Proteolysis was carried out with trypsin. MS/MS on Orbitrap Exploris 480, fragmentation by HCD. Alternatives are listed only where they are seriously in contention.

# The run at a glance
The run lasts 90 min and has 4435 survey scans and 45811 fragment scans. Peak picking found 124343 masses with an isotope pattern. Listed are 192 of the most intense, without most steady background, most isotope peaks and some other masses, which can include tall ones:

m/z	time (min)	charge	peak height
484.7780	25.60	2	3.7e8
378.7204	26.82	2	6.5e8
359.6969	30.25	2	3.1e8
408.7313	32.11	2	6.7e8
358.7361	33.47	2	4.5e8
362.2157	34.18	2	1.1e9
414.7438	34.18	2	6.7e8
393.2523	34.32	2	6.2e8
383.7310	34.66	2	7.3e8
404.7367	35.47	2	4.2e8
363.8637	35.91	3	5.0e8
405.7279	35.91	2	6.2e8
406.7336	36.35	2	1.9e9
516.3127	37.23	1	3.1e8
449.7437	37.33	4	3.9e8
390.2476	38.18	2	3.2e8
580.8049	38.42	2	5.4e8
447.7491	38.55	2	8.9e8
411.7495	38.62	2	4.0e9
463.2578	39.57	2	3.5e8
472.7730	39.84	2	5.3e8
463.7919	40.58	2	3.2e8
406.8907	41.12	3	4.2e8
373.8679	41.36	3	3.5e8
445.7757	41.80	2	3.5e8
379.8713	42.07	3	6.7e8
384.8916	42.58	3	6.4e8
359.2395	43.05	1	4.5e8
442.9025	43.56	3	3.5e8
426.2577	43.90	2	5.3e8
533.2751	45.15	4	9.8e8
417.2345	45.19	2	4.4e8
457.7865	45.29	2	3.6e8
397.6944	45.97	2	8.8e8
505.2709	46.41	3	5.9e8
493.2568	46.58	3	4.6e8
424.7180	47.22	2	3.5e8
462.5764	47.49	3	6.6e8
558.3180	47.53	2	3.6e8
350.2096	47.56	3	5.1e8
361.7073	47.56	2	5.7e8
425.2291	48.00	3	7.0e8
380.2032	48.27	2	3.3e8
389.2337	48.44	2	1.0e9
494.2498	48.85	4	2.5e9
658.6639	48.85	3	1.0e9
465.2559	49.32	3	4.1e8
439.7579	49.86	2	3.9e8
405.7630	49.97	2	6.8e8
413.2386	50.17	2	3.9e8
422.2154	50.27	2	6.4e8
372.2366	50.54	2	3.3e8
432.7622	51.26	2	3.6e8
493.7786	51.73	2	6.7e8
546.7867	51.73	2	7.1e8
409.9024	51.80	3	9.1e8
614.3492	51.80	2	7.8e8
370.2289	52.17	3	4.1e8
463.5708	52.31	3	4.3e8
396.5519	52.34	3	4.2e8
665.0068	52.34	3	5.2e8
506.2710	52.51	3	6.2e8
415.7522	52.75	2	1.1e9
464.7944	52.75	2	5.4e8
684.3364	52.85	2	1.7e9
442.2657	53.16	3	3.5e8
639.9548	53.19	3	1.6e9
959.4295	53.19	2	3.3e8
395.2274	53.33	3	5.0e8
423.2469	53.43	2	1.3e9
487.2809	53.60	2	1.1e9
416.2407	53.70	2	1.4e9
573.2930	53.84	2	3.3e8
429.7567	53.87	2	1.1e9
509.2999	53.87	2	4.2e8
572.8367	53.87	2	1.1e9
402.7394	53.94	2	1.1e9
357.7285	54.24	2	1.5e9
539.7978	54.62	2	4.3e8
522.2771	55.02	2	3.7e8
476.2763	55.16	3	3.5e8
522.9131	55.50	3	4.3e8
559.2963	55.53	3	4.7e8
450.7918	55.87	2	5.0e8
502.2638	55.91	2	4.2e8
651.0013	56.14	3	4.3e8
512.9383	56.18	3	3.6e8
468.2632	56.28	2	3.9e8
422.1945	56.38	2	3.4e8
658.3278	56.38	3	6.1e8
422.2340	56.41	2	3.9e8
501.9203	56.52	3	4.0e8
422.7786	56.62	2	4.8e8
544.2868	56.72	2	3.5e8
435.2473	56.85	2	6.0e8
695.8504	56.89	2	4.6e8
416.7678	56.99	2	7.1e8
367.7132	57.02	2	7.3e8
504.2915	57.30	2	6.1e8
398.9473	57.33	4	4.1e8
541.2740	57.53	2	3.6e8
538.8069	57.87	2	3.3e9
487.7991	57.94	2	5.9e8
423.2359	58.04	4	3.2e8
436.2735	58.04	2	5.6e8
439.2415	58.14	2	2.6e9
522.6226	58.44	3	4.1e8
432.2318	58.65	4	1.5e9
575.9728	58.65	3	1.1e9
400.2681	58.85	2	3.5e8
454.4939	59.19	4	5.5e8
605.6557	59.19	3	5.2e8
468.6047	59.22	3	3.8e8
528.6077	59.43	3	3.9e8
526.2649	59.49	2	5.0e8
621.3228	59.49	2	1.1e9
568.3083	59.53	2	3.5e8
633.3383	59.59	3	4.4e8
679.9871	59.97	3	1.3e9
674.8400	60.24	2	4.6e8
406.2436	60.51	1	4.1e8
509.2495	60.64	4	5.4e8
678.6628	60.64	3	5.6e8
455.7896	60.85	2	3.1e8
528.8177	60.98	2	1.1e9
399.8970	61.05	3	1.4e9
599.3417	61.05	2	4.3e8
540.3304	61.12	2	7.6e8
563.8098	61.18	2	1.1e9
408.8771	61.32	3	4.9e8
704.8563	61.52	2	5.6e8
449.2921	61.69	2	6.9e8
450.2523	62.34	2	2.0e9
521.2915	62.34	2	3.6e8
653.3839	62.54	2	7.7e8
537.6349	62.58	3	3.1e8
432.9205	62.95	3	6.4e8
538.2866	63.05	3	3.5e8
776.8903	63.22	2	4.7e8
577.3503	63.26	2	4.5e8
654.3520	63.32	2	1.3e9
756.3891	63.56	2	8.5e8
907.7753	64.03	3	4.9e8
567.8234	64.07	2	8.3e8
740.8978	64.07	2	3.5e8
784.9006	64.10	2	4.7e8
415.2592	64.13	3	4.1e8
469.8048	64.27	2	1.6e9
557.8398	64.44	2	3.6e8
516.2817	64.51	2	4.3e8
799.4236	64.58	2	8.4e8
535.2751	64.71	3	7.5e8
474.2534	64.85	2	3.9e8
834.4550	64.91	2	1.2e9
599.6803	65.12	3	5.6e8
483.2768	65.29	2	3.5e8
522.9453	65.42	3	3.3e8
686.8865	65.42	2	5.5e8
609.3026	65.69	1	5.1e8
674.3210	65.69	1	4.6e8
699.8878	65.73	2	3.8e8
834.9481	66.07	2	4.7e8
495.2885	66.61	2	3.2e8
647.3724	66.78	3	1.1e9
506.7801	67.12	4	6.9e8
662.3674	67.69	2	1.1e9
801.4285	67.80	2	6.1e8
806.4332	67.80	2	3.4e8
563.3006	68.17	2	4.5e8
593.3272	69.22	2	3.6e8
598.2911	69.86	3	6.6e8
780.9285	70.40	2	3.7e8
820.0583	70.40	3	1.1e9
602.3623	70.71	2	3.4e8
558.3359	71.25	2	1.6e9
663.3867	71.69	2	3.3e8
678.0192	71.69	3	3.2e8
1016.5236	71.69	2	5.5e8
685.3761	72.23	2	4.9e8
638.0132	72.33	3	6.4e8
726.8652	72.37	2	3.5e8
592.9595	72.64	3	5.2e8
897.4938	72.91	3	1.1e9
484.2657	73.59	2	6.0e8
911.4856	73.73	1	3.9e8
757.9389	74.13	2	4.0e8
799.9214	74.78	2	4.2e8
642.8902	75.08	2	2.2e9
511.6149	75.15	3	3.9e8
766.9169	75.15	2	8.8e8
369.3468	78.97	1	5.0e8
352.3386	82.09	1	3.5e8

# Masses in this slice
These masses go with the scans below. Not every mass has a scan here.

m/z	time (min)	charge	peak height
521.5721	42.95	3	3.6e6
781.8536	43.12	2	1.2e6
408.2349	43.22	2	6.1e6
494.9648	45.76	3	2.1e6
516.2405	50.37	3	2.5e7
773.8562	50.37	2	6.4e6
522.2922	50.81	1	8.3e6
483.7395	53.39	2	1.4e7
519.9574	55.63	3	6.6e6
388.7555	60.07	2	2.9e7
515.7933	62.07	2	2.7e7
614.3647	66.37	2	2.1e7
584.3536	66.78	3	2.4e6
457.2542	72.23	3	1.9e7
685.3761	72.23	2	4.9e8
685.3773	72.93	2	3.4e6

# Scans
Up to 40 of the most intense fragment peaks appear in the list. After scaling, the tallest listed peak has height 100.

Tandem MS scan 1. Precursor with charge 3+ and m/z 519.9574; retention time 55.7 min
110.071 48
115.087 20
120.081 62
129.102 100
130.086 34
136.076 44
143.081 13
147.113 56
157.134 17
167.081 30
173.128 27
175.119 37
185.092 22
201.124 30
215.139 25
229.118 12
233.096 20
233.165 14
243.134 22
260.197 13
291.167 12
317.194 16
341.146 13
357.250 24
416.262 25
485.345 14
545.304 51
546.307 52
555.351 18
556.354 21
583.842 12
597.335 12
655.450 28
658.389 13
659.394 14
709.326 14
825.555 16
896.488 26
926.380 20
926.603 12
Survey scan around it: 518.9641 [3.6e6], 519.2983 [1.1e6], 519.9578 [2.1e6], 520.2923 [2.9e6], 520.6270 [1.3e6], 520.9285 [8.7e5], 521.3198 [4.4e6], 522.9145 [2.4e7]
Candidate sequences:
1) EMLEETGLAVKPIK, high, 99%
Peaks accounted for:
m/z 129.102: y1-H2O
m/z 130.086: y1-NH3
m/z 147.113: y1
m/z 233.096: a2
m/z 260.197: y2
m/z 357.250: y3
m/z 485.345: y4
m/z 583.842: y11-H2O^2
m/z 655.450: y6
m/z 825.555: y8
m/z 926.603: y9

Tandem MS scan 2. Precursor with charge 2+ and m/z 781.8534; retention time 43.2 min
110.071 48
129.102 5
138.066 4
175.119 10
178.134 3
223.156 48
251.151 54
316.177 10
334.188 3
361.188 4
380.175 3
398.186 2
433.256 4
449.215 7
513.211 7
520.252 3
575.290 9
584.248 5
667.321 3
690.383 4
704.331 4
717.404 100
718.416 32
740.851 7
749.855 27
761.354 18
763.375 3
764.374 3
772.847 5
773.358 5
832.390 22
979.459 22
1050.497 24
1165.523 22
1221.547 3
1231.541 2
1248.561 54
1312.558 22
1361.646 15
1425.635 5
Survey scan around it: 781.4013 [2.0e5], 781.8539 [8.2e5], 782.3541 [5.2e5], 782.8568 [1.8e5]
Candidate sequences:
1) HLM[Oxidation]DAFAGESQANR, high, 99%
Peaks accounted for:
m/z 110.071: immonium H
m/z 175.119: y1
m/z 223.156: a2
m/z 251.151: b2
m/z 334.188: b3-CH4SO
m/z 380.175: b3-H2O
m/z 398.186: b3
m/z 449.215: b4-CH4SO
m/z 513.211: b4
m/z 520.252: b5-CH4SO
m/z 575.290: y5
m/z 584.248: b5
m/z 667.321: b6-CH4SO
m/z 704.331: y6
m/z 749.855: precursor-CH4SO^2
m/z 761.354: y7
m/z 772.847: precursor-H2O^2
m/z 832.390: y8
m/z 979.459: y9
m/z 1050.497: y10
m/z 1165.523: y11
m/z 1248.561: y12-CH4SO
m/z 1312.558: y12
m/z 1361.646: y13-CH4SO
m/z 1425.635: y13

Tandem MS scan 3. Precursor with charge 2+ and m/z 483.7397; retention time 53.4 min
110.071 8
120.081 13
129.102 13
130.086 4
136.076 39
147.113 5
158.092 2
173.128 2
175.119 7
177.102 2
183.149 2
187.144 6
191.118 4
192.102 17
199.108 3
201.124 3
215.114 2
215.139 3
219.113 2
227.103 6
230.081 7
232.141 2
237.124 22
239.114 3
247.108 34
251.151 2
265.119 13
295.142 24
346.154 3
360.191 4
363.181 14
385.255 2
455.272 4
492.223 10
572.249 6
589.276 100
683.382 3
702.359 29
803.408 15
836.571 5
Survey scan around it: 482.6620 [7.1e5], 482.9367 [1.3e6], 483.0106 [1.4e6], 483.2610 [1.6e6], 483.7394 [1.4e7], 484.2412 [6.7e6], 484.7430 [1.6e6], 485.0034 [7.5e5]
Candidate sequences:
1) YTLPEMGR, high, 99%
Peaks accounted for:
m/z 136.076: immonium Y
m/z 158.092: y1-NH3
m/z 175.119: y1
m/z 187.144: internal-TL-CO
m/z 199.108: internal-PE-CO
m/z 215.114: y2-NH3
m/z 215.139: internal-TL
m/z 227.103: internal-PE
m/z 232.141: y2
m/z 237.124: a2
m/z 247.108: b2-H2O
m/z 265.119: b2
m/z 295.142: y5^2
m/z 346.154: y3-NH3
m/z 360.191: b3-H2O
m/z 363.181: y3
m/z 492.223: y4
m/z 572.249: y5-NH3
m/z 589.276: y5
m/z 702.359: y6
m/z 803.408: y7

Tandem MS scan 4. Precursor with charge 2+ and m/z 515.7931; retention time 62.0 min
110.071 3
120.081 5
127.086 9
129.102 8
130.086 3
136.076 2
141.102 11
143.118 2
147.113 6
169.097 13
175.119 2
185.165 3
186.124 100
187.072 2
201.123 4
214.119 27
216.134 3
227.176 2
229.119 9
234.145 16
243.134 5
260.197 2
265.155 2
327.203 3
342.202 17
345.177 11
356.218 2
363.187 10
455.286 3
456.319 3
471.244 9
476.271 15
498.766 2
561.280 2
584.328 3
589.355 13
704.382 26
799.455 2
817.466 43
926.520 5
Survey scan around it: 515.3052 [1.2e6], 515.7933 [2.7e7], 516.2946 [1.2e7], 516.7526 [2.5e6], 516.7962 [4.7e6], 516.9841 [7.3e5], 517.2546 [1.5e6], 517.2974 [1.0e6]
Candidate sequences:
1) NVIDILESK, high, 99%
Peaks accounted for:
m/z 129.102: y1-H2O
m/z 130.086: y1-NH3
m/z 147.113: y1
m/z 186.124: a2
m/z 201.123: internal-ID-CO
m/z 214.119: b2
m/z 216.134: y2-H2O
m/z 227.176: internal-IL
m/z 229.119: internal-ID
m/z 234.145: y2
m/z 243.134: internal-LE
m/z 327.203: b3
m/z 342.202: internal-IDI
m/z 345.177: y3-H2O
m/z 356.218: internal-ILE
m/z 363.187: y3
m/z 455.286: internal-IDIL
m/z 471.244: internal-DILE
m/z 476.271: y4
m/z 589.355: y5
m/z 704.382: y6
m/z 799.455: y7-H2O
m/z 817.466: y7

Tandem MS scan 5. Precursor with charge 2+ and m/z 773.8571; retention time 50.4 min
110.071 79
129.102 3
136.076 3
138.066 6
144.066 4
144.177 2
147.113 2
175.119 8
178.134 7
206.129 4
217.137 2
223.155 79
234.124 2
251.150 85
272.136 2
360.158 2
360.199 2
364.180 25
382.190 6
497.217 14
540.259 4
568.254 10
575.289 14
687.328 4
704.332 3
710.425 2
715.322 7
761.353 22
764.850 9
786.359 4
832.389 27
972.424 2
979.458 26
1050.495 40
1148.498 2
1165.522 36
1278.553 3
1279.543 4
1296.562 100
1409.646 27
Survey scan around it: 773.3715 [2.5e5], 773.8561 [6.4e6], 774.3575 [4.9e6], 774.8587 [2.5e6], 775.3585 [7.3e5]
Relative to scan 2, this peptide measures about 15.99 Da lighter. Recurring here: scan 2's y1, y5, y6, y7, y8, y9, y10 and y11. Moved by the same mass: scan 2's b3 to 382.190, b4 to 497.217, b5 to 568.254, y12 to 1296.562, y13 to 1409.646.
Candidate sequences:
1) HLMDAFAGESQANR, high, 99%
Peaks accounted for:
m/z 110.071: immonium H
m/z 175.119: y1
m/z 223.155: a2
m/z 251.150: b2
m/z 272.136: y2-NH3
m/z 360.158: internal-LMD
m/z 360.199: y3
m/z 364.180: b3-H2O
m/z 382.190: b3
m/z 497.217: b4
m/z 540.259: a5
m/z 568.254: b5
m/z 575.289: y5
m/z 687.328: a6
m/z 704.332: y6
m/z 715.322: b6
m/z 761.353: y7
m/z 764.850: precursor-H2O^2
m/z 786.359: b7
m/z 832.389: y8
m/z 972.424: b9
m/z 979.458: y9
m/z 1050.495: y10
m/z 1148.498: y11-NH3
m/z 1165.522: y11
m/z 1278.553: y12-H2O
m/z 1279.543: y12-NH3
m/z 1296.562: y12
m/z 1409.646: y13

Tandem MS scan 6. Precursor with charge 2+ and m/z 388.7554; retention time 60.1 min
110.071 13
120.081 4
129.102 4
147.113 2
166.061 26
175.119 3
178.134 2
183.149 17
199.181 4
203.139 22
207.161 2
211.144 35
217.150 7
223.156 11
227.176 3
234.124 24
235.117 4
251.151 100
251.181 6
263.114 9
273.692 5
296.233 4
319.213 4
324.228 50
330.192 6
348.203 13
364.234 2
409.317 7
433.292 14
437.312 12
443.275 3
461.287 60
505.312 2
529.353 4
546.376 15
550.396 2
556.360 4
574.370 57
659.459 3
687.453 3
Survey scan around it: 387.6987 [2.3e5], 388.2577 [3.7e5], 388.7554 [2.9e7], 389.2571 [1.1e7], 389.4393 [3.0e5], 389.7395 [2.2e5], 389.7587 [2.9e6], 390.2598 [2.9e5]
Candidate sequences:
1) HPLLILA, high, 98%
Peaks accounted for:
m/z 110.071: immonium H
m/z 203.139: y2
m/z 235.117: b2
m/z 324.228: internal-PLL
m/z 330.192: b3-H2O
m/z 348.203: b3
m/z 433.292: a4
m/z 437.312: internal-PLLI
m/z 443.275: b4-H2O
m/z 461.287: b4
m/z 546.376: a5
m/z 550.396: internal-PLLIL
m/z 556.360: b5-H2O
m/z 574.370: b5
m/z 659.459: a6
m/z 687.453: b6

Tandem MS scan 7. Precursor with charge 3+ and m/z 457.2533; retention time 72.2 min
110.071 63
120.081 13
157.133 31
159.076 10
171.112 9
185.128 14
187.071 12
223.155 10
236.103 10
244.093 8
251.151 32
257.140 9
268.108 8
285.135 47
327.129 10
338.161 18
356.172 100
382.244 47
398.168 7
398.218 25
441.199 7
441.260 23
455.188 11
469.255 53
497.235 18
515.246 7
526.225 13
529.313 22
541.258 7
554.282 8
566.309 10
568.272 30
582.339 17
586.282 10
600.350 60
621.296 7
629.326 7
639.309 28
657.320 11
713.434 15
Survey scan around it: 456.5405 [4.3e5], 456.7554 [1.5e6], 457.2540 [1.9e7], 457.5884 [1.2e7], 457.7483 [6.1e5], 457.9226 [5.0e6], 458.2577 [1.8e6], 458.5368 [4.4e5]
Candidate sequences:
1) LGEGTGAAIAFHLL, high, 99%
Peaks accounted for:
m/z 110.071: immonium H
m/z 120.081: immonium F
m/z 157.133: internal-AI-CO
m/z 159.076: internal-GT
m/z 171.112: b2
m/z 185.128: internal-AI
m/z 187.071: internal-GE
m/z 223.155: internal-HL-CO
m/z 244.093: internal-GEG
m/z 251.151: internal-HL
m/z 257.140: internal-FH-CO
m/z 285.135: internal-FH
m/z 356.172: internal-AFH
m/z 382.244: y3
m/z 398.218: internal-FHL
m/z 469.255: internal-IAFH
m/z 497.235: b6-H2O
m/z 515.246: b6
m/z 529.313: y4
m/z 554.282: b12-H2O^2
m/z 568.272: b7-H2O
m/z 586.282: b7
m/z 600.350: y5
m/z 629.326: a8
m/z 639.309: b8-H2O
m/z 657.320: b8
m/z 713.434: y6

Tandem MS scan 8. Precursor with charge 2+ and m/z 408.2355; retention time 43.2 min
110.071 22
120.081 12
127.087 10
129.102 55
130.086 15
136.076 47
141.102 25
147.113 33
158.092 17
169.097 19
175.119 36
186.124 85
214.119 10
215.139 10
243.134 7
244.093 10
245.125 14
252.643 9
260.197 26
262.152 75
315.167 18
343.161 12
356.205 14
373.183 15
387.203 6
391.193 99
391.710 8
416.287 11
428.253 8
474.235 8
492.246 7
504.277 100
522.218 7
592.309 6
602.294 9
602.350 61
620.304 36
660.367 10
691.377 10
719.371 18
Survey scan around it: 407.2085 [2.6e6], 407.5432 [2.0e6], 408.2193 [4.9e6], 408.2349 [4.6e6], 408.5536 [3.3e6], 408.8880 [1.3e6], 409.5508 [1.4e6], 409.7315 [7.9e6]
Candidate sequences:
1) NVGEGVLK, high, 98%
Peaks accounted for:
m/z 129.102: y1-H2O
m/z 130.086: y1-NH3
m/z 147.113: y1
m/z 186.124: a2
m/z 214.119: b2
m/z 244.093: internal-GEG
m/z 260.197: y2
m/z 343.161: internal-VGEG
m/z 416.287: y4
m/z 602.350: y6
Probably co-isolated: KFESAGVIESR [z=3] - y1 175.119, y2 262.152, y3 391.193, b4 492.246, y4 504.277, b6 620.304, y6 660.367, b7 719.371

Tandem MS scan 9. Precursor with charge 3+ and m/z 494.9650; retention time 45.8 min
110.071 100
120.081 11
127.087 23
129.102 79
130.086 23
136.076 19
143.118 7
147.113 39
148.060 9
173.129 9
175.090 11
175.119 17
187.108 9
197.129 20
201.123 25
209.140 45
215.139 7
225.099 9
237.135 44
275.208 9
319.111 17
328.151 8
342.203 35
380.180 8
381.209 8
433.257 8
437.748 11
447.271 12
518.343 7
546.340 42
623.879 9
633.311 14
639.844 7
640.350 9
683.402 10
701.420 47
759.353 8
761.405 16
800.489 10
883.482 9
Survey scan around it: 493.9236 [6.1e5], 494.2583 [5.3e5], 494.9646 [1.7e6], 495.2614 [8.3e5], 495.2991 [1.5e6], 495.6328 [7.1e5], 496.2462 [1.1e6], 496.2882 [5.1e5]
Candidate sequences: no reliable match

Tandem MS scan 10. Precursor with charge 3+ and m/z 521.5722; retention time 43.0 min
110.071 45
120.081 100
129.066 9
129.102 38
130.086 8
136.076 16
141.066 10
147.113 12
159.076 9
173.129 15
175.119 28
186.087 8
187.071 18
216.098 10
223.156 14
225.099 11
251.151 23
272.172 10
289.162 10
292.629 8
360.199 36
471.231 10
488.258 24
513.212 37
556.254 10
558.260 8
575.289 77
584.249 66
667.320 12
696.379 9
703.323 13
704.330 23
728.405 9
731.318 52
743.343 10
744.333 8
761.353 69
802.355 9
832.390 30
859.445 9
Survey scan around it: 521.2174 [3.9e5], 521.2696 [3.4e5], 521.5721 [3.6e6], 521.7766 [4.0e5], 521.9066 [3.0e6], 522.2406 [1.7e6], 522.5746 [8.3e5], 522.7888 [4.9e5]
The same neutral mass as scan 2, in a different charge state and at about the same time. Recurring here: scan 2's b2, b4, b5, y1, y5, y6, y7 and y8.
Candidate sequences:
1) HLM[Oxidation]DAFAGESQANR, high, 99%
Peaks accounted for:
m/z 110.071: immonium H
m/z 120.081: immonium F
m/z 129.066: internal-AG
m/z 159.076: internal-DA-CO
m/z 175.119: y1
m/z 186.087: internal-AN
m/z 187.071: internal-DA
m/z 216.098: internal-SQ
m/z 223.156: a2
m/z 251.151: b2
m/z 289.162: y2
m/z 292.629: b5^2
m/z 360.199: y3
m/z 471.231: y4-NH3
m/z 488.258: y4
m/z 513.212: b4
m/z 556.254: a5
m/z 558.260: y5-NH3
m/z 575.289: y5
m/z 584.249: b5
m/z 667.320: b6-CH4SO
m/z 703.323: a6
m/z 704.330: y6
m/z 731.318: b6
m/z 743.343: y7-H2O
m/z 744.333: y7-NH3
m/z 761.353: y7
m/z 802.355: b7
m/z 832.390: y8

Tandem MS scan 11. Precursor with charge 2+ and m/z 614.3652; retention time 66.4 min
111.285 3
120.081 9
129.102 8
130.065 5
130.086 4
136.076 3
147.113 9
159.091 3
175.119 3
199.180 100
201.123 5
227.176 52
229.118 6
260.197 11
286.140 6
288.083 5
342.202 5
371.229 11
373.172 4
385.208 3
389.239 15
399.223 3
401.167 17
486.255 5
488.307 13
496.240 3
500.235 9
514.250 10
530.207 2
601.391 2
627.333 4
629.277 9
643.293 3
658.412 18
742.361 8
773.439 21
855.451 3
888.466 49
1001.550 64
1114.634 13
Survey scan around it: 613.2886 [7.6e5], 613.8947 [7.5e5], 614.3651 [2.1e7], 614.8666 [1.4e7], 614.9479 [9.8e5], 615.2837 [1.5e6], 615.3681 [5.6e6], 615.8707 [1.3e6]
Candidate sequences:
1) ILIDDGLVELK, high, 99%
Peaks accounted for:
m/z 129.102: y1-H2O
m/z 130.086: y1-NH3
m/z 147.113: y1
m/z 199.180: a2
m/z 201.123: internal-ID-CO
m/z 227.176: b2
m/z 229.118: internal-ID
m/z 260.197: y2
m/z 286.140: internal-DGL
m/z 288.083: internal-DDG
m/z 342.202: internal-LID
m/z 371.229: y3-H2O
m/z 385.208: internal-DGLV
m/z 389.239: y3
m/z 399.223: internal-GLVE
m/z 401.167: internal-IDDG
m/z 488.307: y4
m/z 601.391: y5
m/z 627.333: b6
m/z 658.412: y6
m/z 773.439: y7
m/z 888.466: y8
m/z 1001.550: y9
m/z 1114.634: y10

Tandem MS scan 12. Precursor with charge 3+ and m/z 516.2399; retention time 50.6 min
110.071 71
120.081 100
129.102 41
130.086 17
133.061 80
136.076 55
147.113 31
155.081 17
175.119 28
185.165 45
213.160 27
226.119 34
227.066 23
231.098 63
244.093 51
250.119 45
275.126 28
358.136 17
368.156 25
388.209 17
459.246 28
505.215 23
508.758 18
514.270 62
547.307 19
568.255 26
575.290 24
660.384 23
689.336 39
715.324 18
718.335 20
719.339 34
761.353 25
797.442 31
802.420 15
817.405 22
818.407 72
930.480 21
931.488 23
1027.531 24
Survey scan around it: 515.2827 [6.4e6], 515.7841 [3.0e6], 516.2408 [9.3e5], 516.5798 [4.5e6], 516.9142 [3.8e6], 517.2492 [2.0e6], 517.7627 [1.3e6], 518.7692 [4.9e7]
Same neutral mass as scan 5, at another charge and at about the same time. Recurring here: that scan's b5, b6, y1, y5 and y7.
Candidate sequences:
1) HLMDAFAGESQANR, medium, 70%
Peaks accounted for:
m/z 110.071: immonium H
m/z 120.081: immonium F
m/z 175.119: y1
m/z 568.255: b5
m/z 575.290: y5
m/z 715.324: b6
m/z 761.353: y7

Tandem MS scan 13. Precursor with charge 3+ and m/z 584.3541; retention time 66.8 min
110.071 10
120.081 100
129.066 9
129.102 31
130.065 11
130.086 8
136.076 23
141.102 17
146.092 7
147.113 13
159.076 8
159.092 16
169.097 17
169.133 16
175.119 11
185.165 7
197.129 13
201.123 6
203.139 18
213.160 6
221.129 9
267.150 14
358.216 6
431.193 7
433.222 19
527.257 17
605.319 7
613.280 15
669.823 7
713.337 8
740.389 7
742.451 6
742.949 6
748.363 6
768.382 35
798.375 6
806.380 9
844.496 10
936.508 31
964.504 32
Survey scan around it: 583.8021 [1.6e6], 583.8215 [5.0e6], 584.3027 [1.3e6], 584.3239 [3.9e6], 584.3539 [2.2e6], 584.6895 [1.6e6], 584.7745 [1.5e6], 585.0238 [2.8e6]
Candidate sequences:
1) APVLVEGIKPLVTTWK, fairly high, 90%
Peaks accounted for:
m/z 129.102: y1-H2O
m/z 130.086: y1-NH3
m/z 141.102: a2
m/z 147.113: y1
m/z 159.092: immonium W
m/z 169.097: b2
m/z 742.451: y13^2
m/z 742.949: y13^2+i
m/z 844.496: y7

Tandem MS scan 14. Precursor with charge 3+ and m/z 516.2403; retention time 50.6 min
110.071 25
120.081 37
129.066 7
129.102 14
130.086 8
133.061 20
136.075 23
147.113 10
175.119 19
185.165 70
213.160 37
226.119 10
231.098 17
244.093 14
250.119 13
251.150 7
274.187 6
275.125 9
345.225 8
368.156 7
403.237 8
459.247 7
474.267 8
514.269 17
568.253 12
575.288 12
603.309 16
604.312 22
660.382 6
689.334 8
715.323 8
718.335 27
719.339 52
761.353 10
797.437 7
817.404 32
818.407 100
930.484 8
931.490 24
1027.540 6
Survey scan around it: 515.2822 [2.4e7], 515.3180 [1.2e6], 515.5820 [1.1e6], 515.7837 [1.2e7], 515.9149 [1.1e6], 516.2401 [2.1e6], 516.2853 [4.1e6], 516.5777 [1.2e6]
Same neutral mass as scan 5, in a different charge state and at about the same time. The peaks in common include scan 5's b2, b5, b6, y1, y5 and y7.
Candidate sequences:
1) HLMDAFAGESQANR, fairly high, 85%
Peaks accounted for:
m/z 110.071: immonium H
m/z 120.081: immonium F
m/z 175.119: y1
m/z 251.150: b2
m/z 568.253: b5
m/z 575.288: y5
m/z 715.323: b6
m/z 761.353: y7

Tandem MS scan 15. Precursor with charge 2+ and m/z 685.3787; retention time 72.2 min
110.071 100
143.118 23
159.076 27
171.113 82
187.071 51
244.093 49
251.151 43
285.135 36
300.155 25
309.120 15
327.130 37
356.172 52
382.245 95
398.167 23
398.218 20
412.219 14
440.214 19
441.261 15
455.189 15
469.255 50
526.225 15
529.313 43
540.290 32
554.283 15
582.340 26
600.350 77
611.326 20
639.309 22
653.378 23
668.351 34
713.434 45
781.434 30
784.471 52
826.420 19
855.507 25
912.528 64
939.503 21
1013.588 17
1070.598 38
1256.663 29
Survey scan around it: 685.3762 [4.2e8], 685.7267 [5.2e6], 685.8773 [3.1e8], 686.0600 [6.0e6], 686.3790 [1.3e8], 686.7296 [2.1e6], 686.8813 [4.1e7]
Same neutral mass as scan 7, at another charge and at about the same time. Shared peaks include that scan's b2, y3, y4, y5 and y6.
Candidate sequences:
1) LGEGTGAAIAFHLL, high, 99%
Peaks accounted for:
m/z 110.071: immonium H
m/z 143.118: a2
m/z 159.076: internal-GT
m/z 171.113: b2
m/z 187.071: internal-GE
m/z 244.093: internal-GEG
m/z 251.151: internal-HL
m/z 285.135: internal-FH
m/z 300.155: b3
m/z 356.172: internal-AFH
m/z 382.245: y3
m/z 398.218: internal-FHL
m/z 440.214: b5-H2O
m/z 469.255: internal-IAFH
m/z 529.313: y4
m/z 554.283: b12-H2O^2
m/z 600.350: y5
m/z 639.309: b8-H2O
m/z 713.434: y6
m/z 784.471: y7
m/z 855.507: y8
m/z 912.528: y9
m/z 1070.598: y11
m/z 1256.663: y13

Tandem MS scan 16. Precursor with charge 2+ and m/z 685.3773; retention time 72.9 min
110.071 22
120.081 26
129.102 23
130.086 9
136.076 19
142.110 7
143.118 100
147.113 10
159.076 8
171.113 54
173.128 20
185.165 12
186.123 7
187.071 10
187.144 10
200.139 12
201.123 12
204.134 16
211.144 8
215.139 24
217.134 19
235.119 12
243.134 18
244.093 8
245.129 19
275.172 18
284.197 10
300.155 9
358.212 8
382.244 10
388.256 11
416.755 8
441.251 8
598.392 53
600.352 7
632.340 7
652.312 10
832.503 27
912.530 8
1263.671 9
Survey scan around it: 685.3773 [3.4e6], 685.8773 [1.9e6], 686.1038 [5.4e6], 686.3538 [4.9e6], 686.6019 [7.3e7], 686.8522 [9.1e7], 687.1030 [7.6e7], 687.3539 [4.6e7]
The same neutral mass as scan 7, at another charge. Shared peaks include that scan's b2, y3 and y5.
Candidate sequences:
1) LGEGTGAAIAFHLL, medium, 80%
Peaks accounted for:
m/z 110.071: immonium H
m/z 120.081: immonium F
m/z 143.118: a2
m/z 171.113: b2
m/z 244.093: internal-GEG
m/z 300.155: b3
m/z 382.244: y3
m/z 600.352: y5
m/z 912.530: y9

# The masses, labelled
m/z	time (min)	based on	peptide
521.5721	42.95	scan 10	HLM[Oxidation]DAFAGESQANR
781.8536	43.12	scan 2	HLM[Oxidation]DAFAGESQANR
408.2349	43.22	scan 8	NVGEGVLK
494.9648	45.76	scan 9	unknown
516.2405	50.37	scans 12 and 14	HLMDAFAGESQANR
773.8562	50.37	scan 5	HLMDAFAGESQANR
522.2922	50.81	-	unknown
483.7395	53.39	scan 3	YTLPEMGR
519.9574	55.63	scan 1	EMLEETGLAVKPIK
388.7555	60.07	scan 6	HPLLILA
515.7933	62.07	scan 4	NVIDILESK
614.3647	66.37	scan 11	ILIDDGLVELK
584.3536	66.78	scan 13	APVLVEGIKPLVTTWK
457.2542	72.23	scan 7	LGEGTGAAIAFHLL
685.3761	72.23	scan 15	LGEGTGAAIAFHLL
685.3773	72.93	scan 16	LGEGTGAAIAFHLL (uncertain)